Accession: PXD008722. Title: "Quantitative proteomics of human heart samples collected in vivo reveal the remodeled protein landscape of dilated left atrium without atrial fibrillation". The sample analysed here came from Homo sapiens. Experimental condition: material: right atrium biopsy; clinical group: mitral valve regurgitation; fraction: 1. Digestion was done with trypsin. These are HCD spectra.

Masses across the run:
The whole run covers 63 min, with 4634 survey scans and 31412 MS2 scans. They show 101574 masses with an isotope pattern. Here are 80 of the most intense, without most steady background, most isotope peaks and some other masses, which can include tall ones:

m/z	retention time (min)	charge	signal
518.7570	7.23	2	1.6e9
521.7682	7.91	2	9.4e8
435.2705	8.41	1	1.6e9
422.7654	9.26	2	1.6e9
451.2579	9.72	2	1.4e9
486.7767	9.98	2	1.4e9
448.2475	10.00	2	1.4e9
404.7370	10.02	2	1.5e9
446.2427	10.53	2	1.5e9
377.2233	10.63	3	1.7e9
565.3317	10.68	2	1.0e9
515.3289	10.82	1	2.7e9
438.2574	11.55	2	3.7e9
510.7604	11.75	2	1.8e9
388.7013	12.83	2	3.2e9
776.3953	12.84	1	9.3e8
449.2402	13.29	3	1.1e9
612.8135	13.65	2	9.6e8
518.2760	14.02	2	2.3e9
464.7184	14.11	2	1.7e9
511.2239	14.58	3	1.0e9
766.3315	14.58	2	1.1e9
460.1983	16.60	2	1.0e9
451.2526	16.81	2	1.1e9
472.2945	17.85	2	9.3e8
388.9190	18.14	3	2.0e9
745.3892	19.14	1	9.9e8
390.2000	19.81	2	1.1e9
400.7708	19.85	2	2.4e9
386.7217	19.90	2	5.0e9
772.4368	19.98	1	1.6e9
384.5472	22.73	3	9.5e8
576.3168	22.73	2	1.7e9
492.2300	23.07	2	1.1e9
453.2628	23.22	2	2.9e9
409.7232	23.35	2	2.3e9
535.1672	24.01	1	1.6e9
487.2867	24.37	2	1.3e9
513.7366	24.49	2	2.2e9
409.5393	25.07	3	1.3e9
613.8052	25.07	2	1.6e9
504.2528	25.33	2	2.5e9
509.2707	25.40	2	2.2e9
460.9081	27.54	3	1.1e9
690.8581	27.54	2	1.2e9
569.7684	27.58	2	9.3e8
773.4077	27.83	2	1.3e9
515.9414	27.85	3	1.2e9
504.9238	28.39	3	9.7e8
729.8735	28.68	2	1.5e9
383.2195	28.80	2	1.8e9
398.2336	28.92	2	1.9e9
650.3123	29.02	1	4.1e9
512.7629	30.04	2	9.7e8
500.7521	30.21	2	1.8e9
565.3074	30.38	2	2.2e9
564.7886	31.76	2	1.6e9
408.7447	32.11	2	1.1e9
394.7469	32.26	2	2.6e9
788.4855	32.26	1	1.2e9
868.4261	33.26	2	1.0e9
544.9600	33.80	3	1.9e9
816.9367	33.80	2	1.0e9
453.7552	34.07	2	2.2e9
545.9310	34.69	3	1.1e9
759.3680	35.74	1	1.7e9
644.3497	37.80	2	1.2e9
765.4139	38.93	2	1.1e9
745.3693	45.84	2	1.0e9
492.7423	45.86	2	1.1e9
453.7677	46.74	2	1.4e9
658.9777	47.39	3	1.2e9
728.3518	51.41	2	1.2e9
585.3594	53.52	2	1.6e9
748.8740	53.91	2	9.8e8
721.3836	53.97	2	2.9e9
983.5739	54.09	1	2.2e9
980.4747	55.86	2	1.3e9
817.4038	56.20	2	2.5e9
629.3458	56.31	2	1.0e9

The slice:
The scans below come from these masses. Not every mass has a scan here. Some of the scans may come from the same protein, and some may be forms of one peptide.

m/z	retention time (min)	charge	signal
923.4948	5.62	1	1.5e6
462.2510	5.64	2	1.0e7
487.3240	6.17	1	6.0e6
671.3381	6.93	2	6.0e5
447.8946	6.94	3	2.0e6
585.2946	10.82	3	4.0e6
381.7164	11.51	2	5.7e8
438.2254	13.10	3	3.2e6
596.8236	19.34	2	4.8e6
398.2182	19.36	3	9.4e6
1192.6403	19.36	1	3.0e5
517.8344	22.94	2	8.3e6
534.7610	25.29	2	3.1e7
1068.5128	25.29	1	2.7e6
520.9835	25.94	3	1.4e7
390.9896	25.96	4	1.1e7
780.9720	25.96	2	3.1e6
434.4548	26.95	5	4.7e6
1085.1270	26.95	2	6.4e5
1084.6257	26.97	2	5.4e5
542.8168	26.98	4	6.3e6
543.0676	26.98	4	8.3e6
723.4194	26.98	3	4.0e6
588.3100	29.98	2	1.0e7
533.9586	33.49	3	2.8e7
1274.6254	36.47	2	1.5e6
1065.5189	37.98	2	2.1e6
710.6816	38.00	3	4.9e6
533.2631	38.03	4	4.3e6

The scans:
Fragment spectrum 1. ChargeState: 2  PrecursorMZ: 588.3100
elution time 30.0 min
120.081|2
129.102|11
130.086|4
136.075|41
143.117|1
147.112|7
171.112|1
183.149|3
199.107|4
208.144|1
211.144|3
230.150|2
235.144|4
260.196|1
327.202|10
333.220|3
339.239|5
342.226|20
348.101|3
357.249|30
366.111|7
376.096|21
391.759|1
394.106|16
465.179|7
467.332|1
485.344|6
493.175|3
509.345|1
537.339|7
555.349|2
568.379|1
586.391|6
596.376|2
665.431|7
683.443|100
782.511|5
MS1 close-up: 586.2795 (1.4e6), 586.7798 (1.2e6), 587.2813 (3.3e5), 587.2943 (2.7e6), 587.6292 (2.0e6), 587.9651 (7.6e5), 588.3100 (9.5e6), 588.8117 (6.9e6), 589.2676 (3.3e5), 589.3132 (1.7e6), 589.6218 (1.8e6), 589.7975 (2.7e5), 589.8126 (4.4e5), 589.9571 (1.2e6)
Top hit: C(+39.99)SYVPTKPIK
Certainty: 70%
Lower-ranked matches: another sequence or form - 30%
Protein: Filamin-C (FLNC, Q14315), if the peptide is right
Assignments:
y(1)	147.112
y(2)	260.196
y(3)	357.249
y(4)	485.344
y(5)	586.391
y(6)	683.443
y(6)^2+	342.226
y(7)	782.511
y(7)^2+	391.759
b(3)	394.106
b(4)	493.175
y(1)-H2O	129.102
y(1)-NH3	130.086
y(3)-H2O	339.239
y(4)-H2O	467.332
y(5)-H2O	568.379
y(6)-H2O	665.431
y(6)-H2O^2+	333.220
b(3)-H2O	376.096
a(3)	366.111
a(4)	465.179
int PT-CO	171.112
int PI-CO	183.149
int PT	199.107
int PI	211.144
int TK	230.150
int PTK	327.202
int PTKPI	537.339
imm Y	136.075

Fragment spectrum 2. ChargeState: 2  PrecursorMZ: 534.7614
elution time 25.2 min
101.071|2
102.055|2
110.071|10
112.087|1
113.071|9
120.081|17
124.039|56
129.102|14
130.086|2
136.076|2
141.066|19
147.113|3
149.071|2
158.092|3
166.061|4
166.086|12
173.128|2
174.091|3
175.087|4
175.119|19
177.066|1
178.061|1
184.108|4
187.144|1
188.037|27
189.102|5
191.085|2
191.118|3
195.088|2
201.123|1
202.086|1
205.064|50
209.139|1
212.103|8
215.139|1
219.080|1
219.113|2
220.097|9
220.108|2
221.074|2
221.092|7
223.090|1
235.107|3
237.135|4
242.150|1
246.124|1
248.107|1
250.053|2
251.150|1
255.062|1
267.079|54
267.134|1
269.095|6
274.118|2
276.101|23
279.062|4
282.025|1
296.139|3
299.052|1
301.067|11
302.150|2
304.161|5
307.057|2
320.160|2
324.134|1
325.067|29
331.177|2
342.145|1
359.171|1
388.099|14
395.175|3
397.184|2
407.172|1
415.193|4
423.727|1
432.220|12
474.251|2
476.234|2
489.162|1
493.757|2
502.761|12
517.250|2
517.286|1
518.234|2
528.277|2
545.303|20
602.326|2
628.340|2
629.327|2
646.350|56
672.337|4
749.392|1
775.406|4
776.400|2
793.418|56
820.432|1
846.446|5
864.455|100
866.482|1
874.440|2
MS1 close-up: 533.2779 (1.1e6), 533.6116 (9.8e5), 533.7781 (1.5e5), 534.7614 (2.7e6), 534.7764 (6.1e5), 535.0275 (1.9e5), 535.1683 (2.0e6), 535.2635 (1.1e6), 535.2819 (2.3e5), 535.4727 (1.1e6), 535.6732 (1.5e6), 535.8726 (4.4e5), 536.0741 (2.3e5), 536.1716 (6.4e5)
Top hit: GM(+15.99)AFTLQER
Certainty: 99%
Protein: NAD-dependent malic enzyme, mitochondrial (ME2, P23368)
Assignments:
y(1)	175.119
y(2)	304.161
y(3)	432.220
y(4)	545.303
y(5)	646.350
y(6)	793.418
y(7)	864.455
b(2)	205.064
b(3)	276.101
y(1)-NH3	158.092
y(3)-NH3	415.193
y(4)-NH3	528.277
y(5)-H2O	628.340
y(5)-NH3	629.327
y(6)-H2O	775.406
y(6)-NH3	776.400
y(7)-H2O	846.446
y(7)-H2O^2+	423.727
b(2)-CH4SO	141.066
b(3)-CH4SO	212.103
b(4)-CH4SO	359.171
a(2)	177.066
a(3)	248.107
precursor-CH4SO^2+	502.761
int TL-CO	187.144
int M(+15.99)A-CO	191.085
int AF-CO	191.118
int TL	215.139
int M(+15.99)A	219.080
int AF	219.113
int LQ	242.150
int AFT-H2O	302.150
int AFT	320.160
imm Q	101.071
imm E	102.055
imm R-NH3	112.087
imm F	120.081

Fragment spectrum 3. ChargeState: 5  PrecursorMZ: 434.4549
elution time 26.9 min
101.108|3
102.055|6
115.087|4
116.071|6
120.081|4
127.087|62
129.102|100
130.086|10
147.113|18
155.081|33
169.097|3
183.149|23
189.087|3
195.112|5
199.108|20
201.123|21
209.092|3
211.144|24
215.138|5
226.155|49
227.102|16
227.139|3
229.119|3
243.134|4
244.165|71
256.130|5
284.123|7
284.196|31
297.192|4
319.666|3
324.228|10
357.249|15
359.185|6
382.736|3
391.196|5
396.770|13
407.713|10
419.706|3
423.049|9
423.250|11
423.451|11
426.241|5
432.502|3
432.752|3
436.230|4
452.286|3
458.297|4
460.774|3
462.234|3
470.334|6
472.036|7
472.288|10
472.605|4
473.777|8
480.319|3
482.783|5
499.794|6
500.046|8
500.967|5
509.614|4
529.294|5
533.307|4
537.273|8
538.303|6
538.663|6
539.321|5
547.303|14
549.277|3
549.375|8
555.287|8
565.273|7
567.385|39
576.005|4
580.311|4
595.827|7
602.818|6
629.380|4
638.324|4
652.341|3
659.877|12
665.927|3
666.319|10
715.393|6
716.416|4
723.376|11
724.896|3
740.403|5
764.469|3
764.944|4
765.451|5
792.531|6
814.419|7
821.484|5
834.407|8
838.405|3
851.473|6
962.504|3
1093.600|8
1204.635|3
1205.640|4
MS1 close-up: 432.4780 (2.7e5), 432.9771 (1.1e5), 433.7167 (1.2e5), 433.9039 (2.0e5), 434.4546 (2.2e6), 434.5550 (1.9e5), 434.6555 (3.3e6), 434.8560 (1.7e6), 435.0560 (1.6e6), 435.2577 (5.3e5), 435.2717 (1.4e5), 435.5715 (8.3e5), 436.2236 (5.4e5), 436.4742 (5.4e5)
Top hit: GPEPARETPAKLEPKPIIPK
Certainty: 90%
Protein: Junctophilin-2 (JPH2, Q9BR39)
Assignments:
y(1)	147.113
y(2)	244.165
y(3)	357.249
y(4)	470.334
y(5)	567.385
y(5)^2+	284.196
y(7)	792.531
y(7)^2+	396.770
y(12)^2+	665.927
y(19)^5+	423.049
b(2)	155.081
b(3)	284.123
b(8)	838.405
b(8)^2+	419.706
y(1)-H2O	129.102
y(1)-NH3	130.086
y(2)-H2O	226.155
y(2)-NH3	227.139
y(8)-H2O^2+	452.286
a(2)	127.087
a(3)	256.130
int PAK	297.192
int PII	324.228
int PAKLE	539.321
int PKPII	549.375
int PARET	555.287
int PARETP	652.341
imm K	101.108
imm E	102.055
y(19)^5+ isotope	423.250
y(19)^5+ 2nd isotope	423.451

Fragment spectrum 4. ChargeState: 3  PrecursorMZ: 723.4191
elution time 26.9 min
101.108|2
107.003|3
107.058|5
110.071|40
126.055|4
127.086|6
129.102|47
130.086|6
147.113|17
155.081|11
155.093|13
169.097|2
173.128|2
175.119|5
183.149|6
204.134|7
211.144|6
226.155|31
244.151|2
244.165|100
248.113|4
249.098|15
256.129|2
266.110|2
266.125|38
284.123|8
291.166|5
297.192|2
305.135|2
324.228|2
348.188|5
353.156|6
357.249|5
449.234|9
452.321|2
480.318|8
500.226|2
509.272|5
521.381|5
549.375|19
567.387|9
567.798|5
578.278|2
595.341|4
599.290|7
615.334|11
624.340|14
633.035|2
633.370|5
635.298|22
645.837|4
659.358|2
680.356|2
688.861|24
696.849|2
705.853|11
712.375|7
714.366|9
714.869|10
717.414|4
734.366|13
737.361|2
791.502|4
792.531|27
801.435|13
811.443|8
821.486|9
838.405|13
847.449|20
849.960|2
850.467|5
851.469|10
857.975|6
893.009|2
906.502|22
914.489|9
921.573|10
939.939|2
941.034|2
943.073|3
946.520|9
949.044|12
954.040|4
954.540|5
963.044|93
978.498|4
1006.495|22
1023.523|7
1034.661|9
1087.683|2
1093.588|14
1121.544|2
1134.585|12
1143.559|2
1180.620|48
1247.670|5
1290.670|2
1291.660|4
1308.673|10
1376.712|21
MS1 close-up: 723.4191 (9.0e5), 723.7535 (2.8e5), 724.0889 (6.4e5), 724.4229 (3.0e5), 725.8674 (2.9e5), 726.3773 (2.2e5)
The same neutral mass as scan 3, at another charge and at about the same time. Shared peaks include that scan's b(2), b(3), b(8), y(1), y(2), y(3), y(5) and y(7).
Top hit: GPEPARETPAKLEPKPIIPK
Certainty: 99%
Protein: Junctophilin-2 (JPH2, Q9BR39)
Assignments:
y(1)	147.113
y(2)	244.165
y(3)	357.249
y(5)	567.387
y(7)	792.531
y(8)	921.573
y(9)	1034.661
y(17)^2+	943.073
b(2)	155.081
b(3)	284.123
b(7)	737.361
b(8)	838.405
b(10)	1006.495
b(11)	1134.585
b(11)^2+	567.798
b(12)	1247.670
b(12)^2+	624.340
b(13)	1376.712
b(13)^2+	688.861
b(15)^2+	801.435
b(16)^2+	849.960
b(17)^2+	906.502
b(18)^2+	963.044
y(1)-H2O	129.102
y(1)-NH3	130.086
y(2)-H2O	226.155
y(4)-H2O	452.321
b(3)-H2O	266.110
b(12)-H2O^2+	615.334
b(18)-H2O^2+	954.040
b(18)-NH3^2+	954.540
a(2)	127.086
a(3)	256.129
a(10)	978.498
precursor-H2O^3+	717.414
int PA	169.097
int PI-CO	183.149
int PI	211.144
int PAK	297.192
int PII	324.228
int PKPII	549.375
imm K	101.108
Likely also present: HQSFVLVGETGSGK (2+), giving y(2) 204.134, b(2) 266.125, y(3) 291.166, y(4) 348.188, b(3) 353.156, y(5) 449.234, b(4) 500.226, y(6) 578.278, b(5) 599.290, y(7) 635.298, b(6) 712.375, y(8) 734.366, b(7) 811.443, y(9) 847.449, y(10) 946.520, y(11) 1093.588, y(12) 1180.620, y(13) 1308.673

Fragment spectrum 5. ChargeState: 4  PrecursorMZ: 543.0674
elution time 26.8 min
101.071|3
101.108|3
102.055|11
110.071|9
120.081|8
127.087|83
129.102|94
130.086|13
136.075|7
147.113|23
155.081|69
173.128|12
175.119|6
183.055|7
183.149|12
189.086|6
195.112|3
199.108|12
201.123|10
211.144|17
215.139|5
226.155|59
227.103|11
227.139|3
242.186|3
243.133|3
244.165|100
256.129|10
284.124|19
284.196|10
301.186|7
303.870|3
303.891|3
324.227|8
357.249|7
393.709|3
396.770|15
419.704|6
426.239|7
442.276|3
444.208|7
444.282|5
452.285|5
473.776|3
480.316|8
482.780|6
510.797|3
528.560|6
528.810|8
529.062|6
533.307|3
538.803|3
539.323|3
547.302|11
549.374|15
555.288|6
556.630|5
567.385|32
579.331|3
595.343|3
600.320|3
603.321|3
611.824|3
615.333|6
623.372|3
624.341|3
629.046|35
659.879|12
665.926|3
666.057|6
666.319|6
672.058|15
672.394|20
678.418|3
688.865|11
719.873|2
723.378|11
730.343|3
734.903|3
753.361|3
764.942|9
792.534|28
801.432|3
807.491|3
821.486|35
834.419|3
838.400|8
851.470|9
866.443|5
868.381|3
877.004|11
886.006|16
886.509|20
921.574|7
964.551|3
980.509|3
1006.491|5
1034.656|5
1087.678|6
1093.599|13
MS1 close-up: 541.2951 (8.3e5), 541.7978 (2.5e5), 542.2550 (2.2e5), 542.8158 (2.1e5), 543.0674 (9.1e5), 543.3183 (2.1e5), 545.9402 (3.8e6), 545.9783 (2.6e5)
Top hit: GPEPARETPAKLEPKPIIPK picked at isotope +1
Certainty: 99%
Protein: Junctophilin-2 (JPH2, Q9BR39)
Assignments:
y(1)	147.113
y(2)	244.165
y(3)	357.249
y(5)	567.385
y(5)^2+	284.196
y(7)	792.534
y(7)^2+	396.770
y(8)	921.574
y(9)	1034.656
y(12)^2+	665.926
y(12)^3+	444.282
y(17)^3+	629.046
y(18)^3+	672.058
y(19)^4+	528.560
b(2)	155.081
b(3)	284.124
b(8)	838.400
b(8)^2+	419.704
b(10)	1006.491
b(12)^2+	624.341
b(13)^2+	688.865
b(15)^2+	801.432
y(1)-H2O	129.102
y(1)-NH3	130.086
y(2)-H2O	226.155
y(2)-NH3	227.139
y(8)-H2O^2+	452.285
b(12)-H2O^2+	615.333
a(2)	127.087
a(3)	256.129
int PI-CO	183.149
int TP	199.108
int PI	211.144
int LE-CO	215.139
int PE	227.103
int KL	242.186
int LE	243.133
int PII	324.227
int PKPII	549.374
int PARET	555.288
imm K	101.108
imm E	102.055
y(19)^4+ isotope	528.810
y(19)^4+ 2nd isotope	529.062
y(18)^3+ isotope	672.394

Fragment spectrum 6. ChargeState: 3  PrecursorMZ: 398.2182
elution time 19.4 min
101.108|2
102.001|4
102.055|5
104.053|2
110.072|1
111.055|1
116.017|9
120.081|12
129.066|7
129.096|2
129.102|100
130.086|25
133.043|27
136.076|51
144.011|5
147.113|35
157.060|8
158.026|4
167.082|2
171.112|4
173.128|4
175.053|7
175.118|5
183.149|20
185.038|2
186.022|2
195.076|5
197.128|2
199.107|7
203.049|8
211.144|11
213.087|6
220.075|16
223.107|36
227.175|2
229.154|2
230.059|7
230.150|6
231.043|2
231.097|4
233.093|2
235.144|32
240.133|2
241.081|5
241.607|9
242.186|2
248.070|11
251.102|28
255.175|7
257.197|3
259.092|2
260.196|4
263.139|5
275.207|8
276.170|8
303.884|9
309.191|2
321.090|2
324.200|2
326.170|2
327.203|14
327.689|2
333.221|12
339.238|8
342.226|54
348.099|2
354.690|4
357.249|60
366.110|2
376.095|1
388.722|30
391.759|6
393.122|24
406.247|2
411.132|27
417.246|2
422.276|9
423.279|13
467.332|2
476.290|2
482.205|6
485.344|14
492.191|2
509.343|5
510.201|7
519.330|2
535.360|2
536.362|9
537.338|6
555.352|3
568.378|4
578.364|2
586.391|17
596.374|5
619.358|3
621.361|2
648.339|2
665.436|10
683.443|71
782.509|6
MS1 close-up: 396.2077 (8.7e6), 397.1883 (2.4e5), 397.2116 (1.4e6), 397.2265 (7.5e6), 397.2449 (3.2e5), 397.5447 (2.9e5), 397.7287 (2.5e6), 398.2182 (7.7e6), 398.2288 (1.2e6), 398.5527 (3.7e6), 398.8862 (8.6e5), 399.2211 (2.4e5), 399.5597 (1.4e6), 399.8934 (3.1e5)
Top hit: C(+57.02)SYVPTKPIK
Certainty: 99%
Protein: Filamin-C (FLNC, Q14315)
Assignments:
y(1)	147.113
y(2)	260.196
y(3)	357.249
y(4)	485.344
y(5)	586.391
y(6)	683.443
y(6)^2+	342.226
y(7)	782.509
y(7)^2+	391.759
b(2)	248.070
b(3)	411.132
b(4)	510.201
y(1)-H2O	129.102
y(1)-NH3	130.086
y(2)-H2O	242.186
y(3)-H2O	339.238
y(4)-H2O	467.332
y(5)-H2O	568.378
y(6)-H2O	665.436
y(6)-H2O^2+	333.221
b(2)-H2O	230.059
b(3)-H2O	393.122
b(4)-H2O	492.191
a(1)	133.043
a(2)	220.075
a(4)	482.205
int PT-CO	171.112
int PI-CO	183.149
int VP	197.128
int PT	199.107
int PI	211.144
int SY-CO	223.107
int TK	230.150
int SY-H2O	233.093
int YV-CO	235.144
int SY	251.102
int YV	263.139
int PTK-H2O	309.191
int PTK	327.203
int PTKPI	537.338
imm K	101.108
imm Y	136.076

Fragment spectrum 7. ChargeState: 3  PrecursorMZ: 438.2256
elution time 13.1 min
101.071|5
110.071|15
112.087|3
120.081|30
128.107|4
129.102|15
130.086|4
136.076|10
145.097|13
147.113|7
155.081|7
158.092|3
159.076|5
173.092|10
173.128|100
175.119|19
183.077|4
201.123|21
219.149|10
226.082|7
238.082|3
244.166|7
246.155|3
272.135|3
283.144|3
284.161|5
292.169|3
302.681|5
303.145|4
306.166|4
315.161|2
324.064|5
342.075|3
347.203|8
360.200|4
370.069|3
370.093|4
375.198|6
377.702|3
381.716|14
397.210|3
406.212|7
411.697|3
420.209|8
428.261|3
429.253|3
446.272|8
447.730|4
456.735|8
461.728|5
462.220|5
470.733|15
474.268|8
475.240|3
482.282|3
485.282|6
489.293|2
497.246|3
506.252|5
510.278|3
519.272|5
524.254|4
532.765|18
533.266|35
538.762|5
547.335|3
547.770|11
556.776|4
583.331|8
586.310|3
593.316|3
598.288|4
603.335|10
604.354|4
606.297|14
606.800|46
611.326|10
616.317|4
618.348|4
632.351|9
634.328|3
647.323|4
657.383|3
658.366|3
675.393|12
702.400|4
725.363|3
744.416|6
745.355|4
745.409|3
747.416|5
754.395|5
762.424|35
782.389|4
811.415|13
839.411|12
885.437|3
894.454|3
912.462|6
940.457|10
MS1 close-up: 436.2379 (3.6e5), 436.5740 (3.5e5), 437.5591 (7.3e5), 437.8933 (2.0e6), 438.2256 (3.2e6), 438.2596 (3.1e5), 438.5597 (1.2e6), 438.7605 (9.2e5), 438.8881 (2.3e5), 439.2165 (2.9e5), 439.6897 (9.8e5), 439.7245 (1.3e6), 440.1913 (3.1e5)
Top hit: unknown

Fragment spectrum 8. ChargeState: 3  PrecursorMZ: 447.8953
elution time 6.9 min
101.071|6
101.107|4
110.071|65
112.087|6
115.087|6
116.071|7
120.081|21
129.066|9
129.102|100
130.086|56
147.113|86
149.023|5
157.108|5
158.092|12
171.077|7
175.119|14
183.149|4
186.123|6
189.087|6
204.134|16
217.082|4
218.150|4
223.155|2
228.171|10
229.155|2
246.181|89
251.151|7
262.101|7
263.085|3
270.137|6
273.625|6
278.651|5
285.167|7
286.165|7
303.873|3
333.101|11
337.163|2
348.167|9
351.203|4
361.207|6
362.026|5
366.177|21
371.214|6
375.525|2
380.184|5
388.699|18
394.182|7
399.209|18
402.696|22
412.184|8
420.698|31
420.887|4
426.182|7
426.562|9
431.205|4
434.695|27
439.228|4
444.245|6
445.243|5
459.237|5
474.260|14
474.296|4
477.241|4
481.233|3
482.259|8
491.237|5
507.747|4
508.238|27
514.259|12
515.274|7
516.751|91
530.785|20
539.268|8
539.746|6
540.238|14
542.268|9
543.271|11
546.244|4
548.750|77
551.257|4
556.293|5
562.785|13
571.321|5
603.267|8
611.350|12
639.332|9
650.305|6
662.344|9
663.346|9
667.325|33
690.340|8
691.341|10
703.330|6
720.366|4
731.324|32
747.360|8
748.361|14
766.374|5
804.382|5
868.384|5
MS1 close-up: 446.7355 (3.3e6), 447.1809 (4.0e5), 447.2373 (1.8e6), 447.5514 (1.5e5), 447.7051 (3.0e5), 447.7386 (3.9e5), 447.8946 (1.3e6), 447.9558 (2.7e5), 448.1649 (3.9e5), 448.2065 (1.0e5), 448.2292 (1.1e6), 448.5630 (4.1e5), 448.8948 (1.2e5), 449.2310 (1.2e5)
Top hit: RQNM(+15.99)GQHLDVK
Certainty: 99%
Protein: Plasma membrane calcium-transporting ATPase 4 (ATP2B4, P23634)
Assignments:
y(1)	147.113
y(2)	246.181
y(3)	361.207
y(4)	474.296
y(5)	611.350
b(2)	285.167
b(3)	399.209
b(4)	546.244
b(4)^2+	273.625
b(5)	603.267
b(6)	731.324
b(7)	868.384
b(7)^2+	434.695
b(8)^2+	491.237
b(9)^2+	548.750
y(1)-H2O	129.102
y(1)-NH3	130.086
y(2)-H2O	228.171
y(2)-NH3	229.155
b(5)-CH4SO	539.268
b(6)-CH4SO	667.325
b(7)-CH4SO	804.382
b(7)-NH3^2+	426.182
b(9)-H2O^2+	539.746
b(9)-NH3^2+	540.238
a(3)	371.214
a(6)	703.330
precursor-CH4SO^3+	426.562
int HLD	366.177
imm Q	101.071
imm K	101.107
imm H	110.071
imm R-NH3	112.087

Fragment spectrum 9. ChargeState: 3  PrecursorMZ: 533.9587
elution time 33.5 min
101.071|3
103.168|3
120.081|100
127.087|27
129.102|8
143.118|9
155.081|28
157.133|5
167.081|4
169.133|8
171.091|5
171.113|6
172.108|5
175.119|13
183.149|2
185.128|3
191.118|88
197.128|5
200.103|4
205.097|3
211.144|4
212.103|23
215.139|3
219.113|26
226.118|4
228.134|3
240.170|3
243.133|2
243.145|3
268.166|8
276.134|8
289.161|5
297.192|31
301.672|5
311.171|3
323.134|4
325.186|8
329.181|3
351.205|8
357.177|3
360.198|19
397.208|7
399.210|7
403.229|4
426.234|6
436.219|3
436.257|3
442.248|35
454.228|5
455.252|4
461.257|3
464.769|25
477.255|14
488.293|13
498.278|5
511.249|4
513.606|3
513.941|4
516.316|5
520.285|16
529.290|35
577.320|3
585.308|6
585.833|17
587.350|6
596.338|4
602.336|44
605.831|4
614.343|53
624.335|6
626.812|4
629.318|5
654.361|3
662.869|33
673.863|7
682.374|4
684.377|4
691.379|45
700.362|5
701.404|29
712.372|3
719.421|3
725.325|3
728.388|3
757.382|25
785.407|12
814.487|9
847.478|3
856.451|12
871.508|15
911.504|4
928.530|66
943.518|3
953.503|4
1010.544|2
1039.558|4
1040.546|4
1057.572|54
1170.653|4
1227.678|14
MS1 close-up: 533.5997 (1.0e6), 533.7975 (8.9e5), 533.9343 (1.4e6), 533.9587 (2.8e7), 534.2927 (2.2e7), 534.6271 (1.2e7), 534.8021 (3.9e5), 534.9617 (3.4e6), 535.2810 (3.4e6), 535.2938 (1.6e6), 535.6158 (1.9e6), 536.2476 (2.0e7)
Top hit: AFGPGLEGGLVNKANR
Certainty: 99%
Protein: Filamin-C (FLNC, Q14315)
Assignments:
y(1)	175.119
y(2)	289.161
y(3)	360.198
y(4)	488.293
y(5)	602.336
y(5)^2+	301.672
y(6)	701.404
y(6)^2+	351.205
y(7)	814.487
y(8)	871.508
y(8)^2+	436.257
y(9)	928.530
y(9)^2+	464.769
y(10)	1057.572
y(10)^2+	529.290
y(11)	1170.653
y(11)^2+	585.833
y(12)	1227.678
y(12)^2+	614.343
y(13)^2+	662.869
y(13)^3+	442.248
y(14)^2+	691.379
y(14)^3+	461.257
b(2)	219.113
b(3)	276.134
y(5)-NH3	585.308
y(6)-NH3	684.377
y(9)-NH3	911.504
y(10)-H2O	1039.558
y(10)-NH3	1040.546
y(10)-H2O^2+	520.285
y(11)-NH3^2+	577.320
y(12)-NH3^2+	605.831
y(13)-NH3^2+	654.361
y(14)-H2O^2+	682.374
a(2)	191.118
int GP-CO	127.087
int GL-CO	143.118
int GP	155.081
int GL	171.113
int FG	205.097
int GPG	212.103
int LE-CO	215.139
int GGL	228.134
int LE	243.133
int NK	243.145
int PGL	268.166
int GPGL	325.186
int GLEG	357.177
int PGLE	397.208
int PGLEG	454.228
int PGLEGG	511.249
imm F	120.081

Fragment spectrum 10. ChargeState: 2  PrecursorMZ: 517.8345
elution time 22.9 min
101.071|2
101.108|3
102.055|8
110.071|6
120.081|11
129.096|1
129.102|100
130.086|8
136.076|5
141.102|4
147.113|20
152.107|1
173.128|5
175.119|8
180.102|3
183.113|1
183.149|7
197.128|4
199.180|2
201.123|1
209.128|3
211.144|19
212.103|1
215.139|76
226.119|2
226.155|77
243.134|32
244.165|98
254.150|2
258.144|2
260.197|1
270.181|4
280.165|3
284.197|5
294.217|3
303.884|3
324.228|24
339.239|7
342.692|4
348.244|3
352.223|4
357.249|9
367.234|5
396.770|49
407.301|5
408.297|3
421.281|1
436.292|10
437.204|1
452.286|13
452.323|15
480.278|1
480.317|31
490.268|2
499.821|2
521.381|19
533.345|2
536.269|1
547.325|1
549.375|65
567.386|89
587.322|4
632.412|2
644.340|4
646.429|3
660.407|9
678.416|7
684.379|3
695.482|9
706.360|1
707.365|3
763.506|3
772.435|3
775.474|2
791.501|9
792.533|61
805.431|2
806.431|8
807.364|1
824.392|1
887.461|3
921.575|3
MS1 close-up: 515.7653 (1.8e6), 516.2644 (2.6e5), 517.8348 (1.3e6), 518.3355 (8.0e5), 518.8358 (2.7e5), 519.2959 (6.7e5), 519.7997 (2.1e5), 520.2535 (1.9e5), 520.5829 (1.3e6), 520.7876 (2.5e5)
Against scan 4, the neutral mass is about 1133.58 Da lighter. Recurring here: scan 4's y(1), y(2), y(3), y(5), y(7) and y(8). Moved by the same mass: that scan's b(13) to 243.134 (b(2) here).
Top hit: LEPKPIIPK
Certainty: 99%
Protein: Junctophilin-2 (JPH2, Q9BR39)
Assignments:
y(1)	147.113
y(2)	244.165
y(3)	357.249
y(5)	567.386
y(5)^2+	284.197
y(6)	695.482
y(6)^2+	348.244
y(7)	792.533
y(7)^2+	396.770
y(8)	921.575
b(2)	243.134
b(6)	678.416
b(7)	791.501
y(1)-H2O	129.102
y(1)-NH3	130.086
y(2)-H2O	226.155
y(3)-H2O	339.239
y(4)-H2O	452.323
y(8)-H2O^2+	452.286
b(5)-H2O	547.325
b(6)-H2O	660.407
a(2)	215.139
a(7)	763.506
int PI-CO	183.149
int PI	211.144
int PII	324.228
int PIIP	421.281
int PKPI	436.292
int PKPII	549.375
int PKPIIP	646.429
imm K	101.108
imm E	102.055

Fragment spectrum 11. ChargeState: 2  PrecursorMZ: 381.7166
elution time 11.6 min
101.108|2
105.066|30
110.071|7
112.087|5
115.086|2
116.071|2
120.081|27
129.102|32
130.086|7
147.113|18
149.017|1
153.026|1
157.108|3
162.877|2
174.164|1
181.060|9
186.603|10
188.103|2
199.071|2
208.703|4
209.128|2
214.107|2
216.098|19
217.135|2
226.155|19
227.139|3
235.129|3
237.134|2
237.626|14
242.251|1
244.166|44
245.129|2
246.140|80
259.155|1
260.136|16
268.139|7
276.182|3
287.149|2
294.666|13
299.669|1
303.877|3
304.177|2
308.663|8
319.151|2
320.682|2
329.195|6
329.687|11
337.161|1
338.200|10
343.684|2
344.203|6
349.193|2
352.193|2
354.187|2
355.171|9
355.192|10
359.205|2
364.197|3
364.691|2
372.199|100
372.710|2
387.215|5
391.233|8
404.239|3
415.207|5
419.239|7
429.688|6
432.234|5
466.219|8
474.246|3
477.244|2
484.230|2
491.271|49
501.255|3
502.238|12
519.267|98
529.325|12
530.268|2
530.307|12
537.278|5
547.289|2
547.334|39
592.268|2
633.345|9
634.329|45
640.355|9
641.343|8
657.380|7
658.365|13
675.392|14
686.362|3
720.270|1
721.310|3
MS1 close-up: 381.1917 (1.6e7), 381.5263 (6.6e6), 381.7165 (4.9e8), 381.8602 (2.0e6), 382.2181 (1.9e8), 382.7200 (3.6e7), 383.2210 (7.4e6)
Top hit: unidentified

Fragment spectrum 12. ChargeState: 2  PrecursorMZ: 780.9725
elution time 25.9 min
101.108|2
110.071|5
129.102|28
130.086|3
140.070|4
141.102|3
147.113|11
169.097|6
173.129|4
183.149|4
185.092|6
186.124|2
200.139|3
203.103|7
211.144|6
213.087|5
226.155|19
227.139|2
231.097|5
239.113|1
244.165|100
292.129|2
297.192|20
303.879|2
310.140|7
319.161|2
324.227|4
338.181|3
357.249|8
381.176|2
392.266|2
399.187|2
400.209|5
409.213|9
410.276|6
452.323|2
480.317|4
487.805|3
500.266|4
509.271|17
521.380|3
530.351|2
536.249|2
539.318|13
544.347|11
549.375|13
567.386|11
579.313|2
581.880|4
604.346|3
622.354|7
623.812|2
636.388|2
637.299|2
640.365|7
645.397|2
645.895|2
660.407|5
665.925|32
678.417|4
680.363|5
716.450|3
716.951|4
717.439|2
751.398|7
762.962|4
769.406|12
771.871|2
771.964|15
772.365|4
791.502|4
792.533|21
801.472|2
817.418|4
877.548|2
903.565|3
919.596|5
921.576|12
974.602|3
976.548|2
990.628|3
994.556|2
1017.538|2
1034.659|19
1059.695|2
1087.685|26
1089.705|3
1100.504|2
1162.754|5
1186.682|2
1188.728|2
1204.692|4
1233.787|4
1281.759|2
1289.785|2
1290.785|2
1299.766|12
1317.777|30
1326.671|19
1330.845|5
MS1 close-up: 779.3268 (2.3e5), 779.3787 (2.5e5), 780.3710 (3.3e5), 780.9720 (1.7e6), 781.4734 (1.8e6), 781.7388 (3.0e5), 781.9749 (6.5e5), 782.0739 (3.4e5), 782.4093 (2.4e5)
Against scan 10, this peptide measures about 526.28 Da heavier. Recurring here: that scan's y(1), y(2), y(3), y(5), y(7) and y(8). Shifted by that mass: scan 10's b(2) to 769.406 (b(7) here), b(6) to 1204.692 (b(11) here), b(7) to 1317.777 (b(12) here).
Top hit: ETPAKLEPKPIIPK
Certainty: 99%
Protein: Junctophilin-2 (JPH2, Q9BR39)
Assignments:
y(1)	147.113
y(2)	244.165
y(3)	357.249
y(5)	567.386
y(7)	792.533
y(8)	921.576
y(9)	1034.659
y(10)	1162.754
y(10)^2+	581.880
y(11)	1233.787
y(12)	1330.845
y(12)^2+	665.925
y(13)^2+	716.450
b(2)	231.097
b(4)	399.187
b(6)	640.365
b(7)	769.406
b(9)	994.556
b(11)	1204.692
b(12)	1317.777
y(1)-H2O	129.102
y(1)-NH3	130.086
y(2)-H2O	226.155
y(2)-NH3	227.139
y(4)-H2O	452.323
y(8)-H2O	903.565
b(2)-H2O	213.087
b(3)-H2O	310.140
b(4)-H2O	381.176
b(5)-H2O	509.271
b(6)-H2O	622.354
b(7)-H2O	751.398
b(9)-H2O	976.548
b(11)-H2O	1186.682
b(12)-H2O	1299.766
a(2)	203.103
a(12)	1289.785
precursor-H2O^2+	771.964
int PA-CO	141.102
int PA	169.097
int PI-CO	183.149
int AK	200.139
int PI	211.144
int PAK	297.192
int PII	324.227
int PAKL	410.276
int PAKLE	539.318
int PKPII	549.375
imm K	101.108
y(13)^2+ isotope	716.951
a(12) isotope	1290.785

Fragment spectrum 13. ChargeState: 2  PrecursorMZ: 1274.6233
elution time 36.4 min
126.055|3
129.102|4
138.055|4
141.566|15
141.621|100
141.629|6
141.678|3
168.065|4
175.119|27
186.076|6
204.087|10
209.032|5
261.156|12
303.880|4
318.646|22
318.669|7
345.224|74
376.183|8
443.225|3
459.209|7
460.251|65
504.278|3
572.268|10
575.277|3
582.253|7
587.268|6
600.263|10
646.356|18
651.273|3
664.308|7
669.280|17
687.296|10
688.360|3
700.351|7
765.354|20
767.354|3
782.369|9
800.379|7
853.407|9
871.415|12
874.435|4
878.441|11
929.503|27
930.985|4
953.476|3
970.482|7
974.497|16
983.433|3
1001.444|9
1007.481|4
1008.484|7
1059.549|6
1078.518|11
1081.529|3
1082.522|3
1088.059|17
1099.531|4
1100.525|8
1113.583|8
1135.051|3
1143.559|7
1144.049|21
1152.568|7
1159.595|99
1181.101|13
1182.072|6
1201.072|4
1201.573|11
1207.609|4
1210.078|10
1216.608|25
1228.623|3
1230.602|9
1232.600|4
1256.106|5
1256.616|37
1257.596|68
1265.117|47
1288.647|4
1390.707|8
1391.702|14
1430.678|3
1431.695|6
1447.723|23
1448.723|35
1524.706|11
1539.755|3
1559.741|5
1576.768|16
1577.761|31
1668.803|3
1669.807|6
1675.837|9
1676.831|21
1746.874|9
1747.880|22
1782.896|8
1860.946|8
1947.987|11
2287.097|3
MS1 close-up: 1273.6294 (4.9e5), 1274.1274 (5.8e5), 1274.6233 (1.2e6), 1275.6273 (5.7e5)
Top hit: DAGEGGLSLAVEGPSKAEITC(+57.02)KDNK picked at isotope +2
Certainty: 99%
Protein: Filamin-C (FLNC, Q14315)
Assignments:
y(2)	261.156
y(3)	376.183
y(4)	504.278
y(5)	664.308
y(6)	765.354
y(7)	878.441
y(8)	1007.481
y(9)	1078.518
y(12)	1390.707
y(13)	1447.723
y(14)	1576.768
y(15)	1675.837
y(16)	1746.874
b(7)	600.263
b(8)	687.296
b(9)	800.379
b(10)	871.415
b(11)	970.482
b(12)	1099.531
b(17)	1539.755
b(18)	1668.803
b(23)^2+	1143.559
y(1)-H2O	129.102
y(13)-NH3	1430.678
y(14)-NH3	1559.741
y(24)-NH3^2+	1207.609
b(7)-H2O	582.253
b(8)-H2O	669.280
b(9)-H2O	782.369
b(10)-H2O	853.407
b(12)-H2O	1081.529
b(23)-NH3^2+	1135.051
a(7)	572.268
precursor-NH3^2+	1265.117
y(8) isotope	1008.484
b(12) isotope	1100.525
y(12) isotope	1391.702
y(13) isotope	1448.723
y(14) isotope	1577.761
b(18) isotope	1669.807
y(15) isotope	1676.831
y(16) isotope	1747.880

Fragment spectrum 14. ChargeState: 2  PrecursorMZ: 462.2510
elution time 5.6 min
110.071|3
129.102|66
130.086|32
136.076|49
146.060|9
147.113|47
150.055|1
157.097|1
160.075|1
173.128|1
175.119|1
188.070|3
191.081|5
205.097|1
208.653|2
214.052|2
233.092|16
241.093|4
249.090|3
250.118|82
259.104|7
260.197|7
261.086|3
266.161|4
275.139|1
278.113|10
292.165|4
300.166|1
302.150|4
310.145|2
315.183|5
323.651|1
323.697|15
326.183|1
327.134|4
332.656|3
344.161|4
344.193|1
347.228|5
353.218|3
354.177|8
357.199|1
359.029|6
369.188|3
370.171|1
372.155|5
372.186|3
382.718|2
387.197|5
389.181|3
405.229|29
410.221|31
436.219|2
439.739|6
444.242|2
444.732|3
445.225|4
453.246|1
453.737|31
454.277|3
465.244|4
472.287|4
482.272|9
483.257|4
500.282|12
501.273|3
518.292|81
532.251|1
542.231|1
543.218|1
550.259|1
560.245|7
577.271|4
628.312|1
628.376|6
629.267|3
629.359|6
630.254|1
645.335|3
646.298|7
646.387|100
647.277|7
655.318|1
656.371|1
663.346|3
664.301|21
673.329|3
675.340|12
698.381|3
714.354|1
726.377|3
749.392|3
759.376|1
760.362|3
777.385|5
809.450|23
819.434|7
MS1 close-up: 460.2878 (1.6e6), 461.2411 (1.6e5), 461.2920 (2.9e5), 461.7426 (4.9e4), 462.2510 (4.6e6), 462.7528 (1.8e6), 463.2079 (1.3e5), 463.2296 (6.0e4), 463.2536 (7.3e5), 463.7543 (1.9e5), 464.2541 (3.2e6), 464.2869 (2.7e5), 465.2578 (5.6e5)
Top hit: NYKGNSIK
Certainty: 99%
Protein: COP9 signalosome complex subunit 1 (GPS1, Q13098)
Assignments:
y(1)	147.113
y(2)	260.197
y(3)	347.228
y(5)	518.292
y(6)	646.387
y(6)^2+	323.697
y(7)	809.450
y(7)^2+	405.229
b(2)	278.113
b(5)	577.271
b(6)	664.301
b(6)^2+	332.656
b(7)	777.385
y(1)-H2O	129.102
y(1)-NH3	130.086
y(4)-NH3	444.242
y(5)-H2O	500.282
y(6)-H2O	628.376
y(6)-NH3	629.359
y(6)-NH3^2+	315.183
b(2)-NH3	261.086
b(3)-NH3	389.181
b(5)-NH3	560.245
b(6)-H2O	646.298
b(6)-NH3	647.277
b(6)-H2O^2+	323.651
b(7)-H2O	759.376
b(7)-NH3	760.362
a(2)	250.118
a(7)	749.392
precursor-H2O^2+	453.246
precursor-NH3^2+	453.737
int GNS-H2O	241.093
int GNS	259.104
int YK	292.165
int KGN	300.166
int GNSI	372.186
int KGNS	387.197
imm Y	136.076

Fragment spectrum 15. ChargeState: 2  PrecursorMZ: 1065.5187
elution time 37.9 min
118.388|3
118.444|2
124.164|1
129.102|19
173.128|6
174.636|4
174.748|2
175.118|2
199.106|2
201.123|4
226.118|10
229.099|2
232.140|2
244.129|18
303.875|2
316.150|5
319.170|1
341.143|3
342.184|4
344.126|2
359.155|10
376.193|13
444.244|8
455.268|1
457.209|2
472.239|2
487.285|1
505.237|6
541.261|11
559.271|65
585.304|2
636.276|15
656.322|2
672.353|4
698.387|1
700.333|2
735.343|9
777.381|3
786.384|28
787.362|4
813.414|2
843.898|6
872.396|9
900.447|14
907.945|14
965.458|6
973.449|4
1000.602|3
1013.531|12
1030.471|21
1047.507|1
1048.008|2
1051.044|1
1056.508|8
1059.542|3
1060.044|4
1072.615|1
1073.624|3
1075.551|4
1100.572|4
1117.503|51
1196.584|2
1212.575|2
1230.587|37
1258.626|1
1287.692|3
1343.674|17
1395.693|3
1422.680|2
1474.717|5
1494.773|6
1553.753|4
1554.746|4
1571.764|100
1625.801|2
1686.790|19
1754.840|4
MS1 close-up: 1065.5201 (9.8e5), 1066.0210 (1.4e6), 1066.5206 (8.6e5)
Top hit: SLDKDPMLLSGTHVMEGSGR
Certainty: 99%
Protein: Plasma membrane calcium-transporting ATPase 4 (ATP2B4, P23634)
Assignments:
y(1)	175.118
y(2)	232.140
y(3)	319.170
y(4)	376.193
y(5)	505.237
y(6)	636.276
y(7)	735.343
y(8)	872.396
y(9)	973.449
y(10)	1030.471
y(11)	1117.503
y(12)	1230.587
y(13)	1343.674
y(14)	1474.717
y(15)	1571.764
y(15)^2+	786.384
y(16)	1686.790
y(16)^2+	843.898
y(17)^2+	907.945
y(18)^2+	965.458
b(2)	201.123
b(3)	316.150
b(4)	444.244
b(5)	559.271
b(6)	656.322
b(7)	787.362
b(8)	900.447
b(9)	1013.531
b(10)	1100.572
b(12)	1258.626
b(13)	1395.693
b(15)	1625.801
b(16)	1754.840
y(12)-H2O	1212.575
y(15)-H2O	1553.753
y(15)-NH3	1554.746
y(15)-H2O^2+	777.381
b(5)-H2O	541.261
a(2)	173.128
precursor-H2O^2+	1056.508
int PM	229.099
int DK	244.129
int PML	342.184
int DPM	344.126
int DKD	359.155
int PMLL	455.268
int DPML	457.209
int LDKD	472.239

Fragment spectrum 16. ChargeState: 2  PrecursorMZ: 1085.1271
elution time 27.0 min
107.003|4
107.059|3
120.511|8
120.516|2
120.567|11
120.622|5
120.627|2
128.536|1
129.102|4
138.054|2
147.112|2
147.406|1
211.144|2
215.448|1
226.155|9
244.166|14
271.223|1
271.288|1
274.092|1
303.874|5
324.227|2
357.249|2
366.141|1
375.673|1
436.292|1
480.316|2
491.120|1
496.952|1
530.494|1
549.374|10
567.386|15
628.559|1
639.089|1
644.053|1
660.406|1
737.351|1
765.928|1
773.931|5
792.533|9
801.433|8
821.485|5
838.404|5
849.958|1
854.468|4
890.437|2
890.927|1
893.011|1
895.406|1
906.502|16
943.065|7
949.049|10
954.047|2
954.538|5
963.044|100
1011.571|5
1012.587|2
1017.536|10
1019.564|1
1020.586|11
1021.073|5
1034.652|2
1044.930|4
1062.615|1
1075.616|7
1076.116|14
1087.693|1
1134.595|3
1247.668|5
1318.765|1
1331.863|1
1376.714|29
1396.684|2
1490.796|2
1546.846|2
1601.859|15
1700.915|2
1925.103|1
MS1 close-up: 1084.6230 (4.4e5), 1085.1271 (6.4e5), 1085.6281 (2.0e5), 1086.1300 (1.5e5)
Top hit: GPEPARETPAKLEPKPIIPK picked at isotope +1
Certainty: 99%
Protein: Junctophilin-2 (JPH2, Q9BR39)
Assignments:
y(1)	147.112
y(2)	244.166
y(3)	357.249
y(5)	567.386
y(7)	792.533
y(9)	1034.652
y(17)^2+	943.065
b(7)	737.351
b(8)	838.404
b(11)	1134.595
b(12)	1247.668
b(13)	1376.714
b(15)	1601.859
b(15)^2+	801.433
b(16)^2+	849.958
b(17)^2+	906.502
b(18)^2+	963.044
b(19)^2+	1011.571
y(1)-H2O	129.102
y(2)-H2O	226.155
b(18)-H2O^2+	954.047
b(18)-NH3^2+	954.538
precursor-H2O^2+	1075.616
precursor-NH3^2+	1076.116
int PI	211.144
int PII	324.227
int PKPI	436.292
int PKPII	549.374

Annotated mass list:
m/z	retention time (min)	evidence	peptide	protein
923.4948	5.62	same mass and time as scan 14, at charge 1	NYKGNSIK	GPS1
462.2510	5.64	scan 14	NYKGNSIK	GPS1
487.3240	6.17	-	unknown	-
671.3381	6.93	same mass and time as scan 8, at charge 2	RQNM(+15.99)GQHLDVK	ATP2B4
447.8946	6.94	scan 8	RQNM(+15.99)GQHLDVK	ATP2B4
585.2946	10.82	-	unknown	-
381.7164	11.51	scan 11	unknown	-
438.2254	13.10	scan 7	unknown	-
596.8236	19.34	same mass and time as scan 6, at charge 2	C(+57.02)SYVPTKPIK	FLNC
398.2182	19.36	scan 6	C(+57.02)SYVPTKPIK	FLNC
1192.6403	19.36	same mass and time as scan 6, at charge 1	C(+57.02)SYVPTKPIK	FLNC
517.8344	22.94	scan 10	LEPKPIIPK	JPH2
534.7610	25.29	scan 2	GM(+15.99)AFTLQER	ME2
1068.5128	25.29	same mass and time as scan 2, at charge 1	GM(+15.99)AFTLQER	ME2
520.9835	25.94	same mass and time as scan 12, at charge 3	ETPAKLEPKPIIPK	JPH2
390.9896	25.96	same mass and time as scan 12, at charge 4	ETPAKLEPKPIIPK	JPH2
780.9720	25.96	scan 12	ETPAKLEPKPIIPK	JPH2
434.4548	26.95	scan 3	GPEPARETPAKLEPKPIIPK	JPH2
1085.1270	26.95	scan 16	GPEPARETPAKLEPKPIIPK picked at isotope +1	JPH2
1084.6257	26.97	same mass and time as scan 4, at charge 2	GPEPARETPAKLEPKPIIPK	JPH2
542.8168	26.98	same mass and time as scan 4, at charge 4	GPEPARETPAKLEPKPIIPK	JPH2
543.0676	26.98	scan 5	GPEPARETPAKLEPKPIIPK picked at isotope +1	JPH2
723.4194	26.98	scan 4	GPEPARETPAKLEPKPIIPK	JPH2
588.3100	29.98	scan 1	C(+39.99)SYVPTKPIK (uncertain)	FLNC, if the peptide is right
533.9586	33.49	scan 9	AFGPGLEGGLVNKANR	FLNC
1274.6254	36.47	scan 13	DAGEGGLSLAVEGPSKAEITC(+57.02)KDNK picked at isotope +2	FLNC
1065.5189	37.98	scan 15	SLDKDPMLLSGTHVMEGSGR	ATP2B4
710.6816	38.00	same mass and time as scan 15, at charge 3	SLDKDPMLLSGTHVMEGSGR	ATP2B4
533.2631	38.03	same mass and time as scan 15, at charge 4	SLDKDPMLLSGTHVMEGSGR	ATP2B4

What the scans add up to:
- Scans 3, 4, 5, 10, 12 and 16: 3 peptides of Junctophilin-2 (JPH2, Q9BR39). These scans cover residues 611-630 of its 696 residues.
- Scans 6, 9 and 13: 3 peptides of Filamin-C (FLNC, Q14315). These scans cover residues 728-737, 1355-1370 and 1886-1910 of its 2725 residues. Scan 1 may belong here too.
- Scans 8 and 15: 2 peptides of Plasma membrane calcium-transporting ATPase 4 (ATP2B4, P23634). These scans cover residues 249-268 and 1122-1132 of its 1241 residues.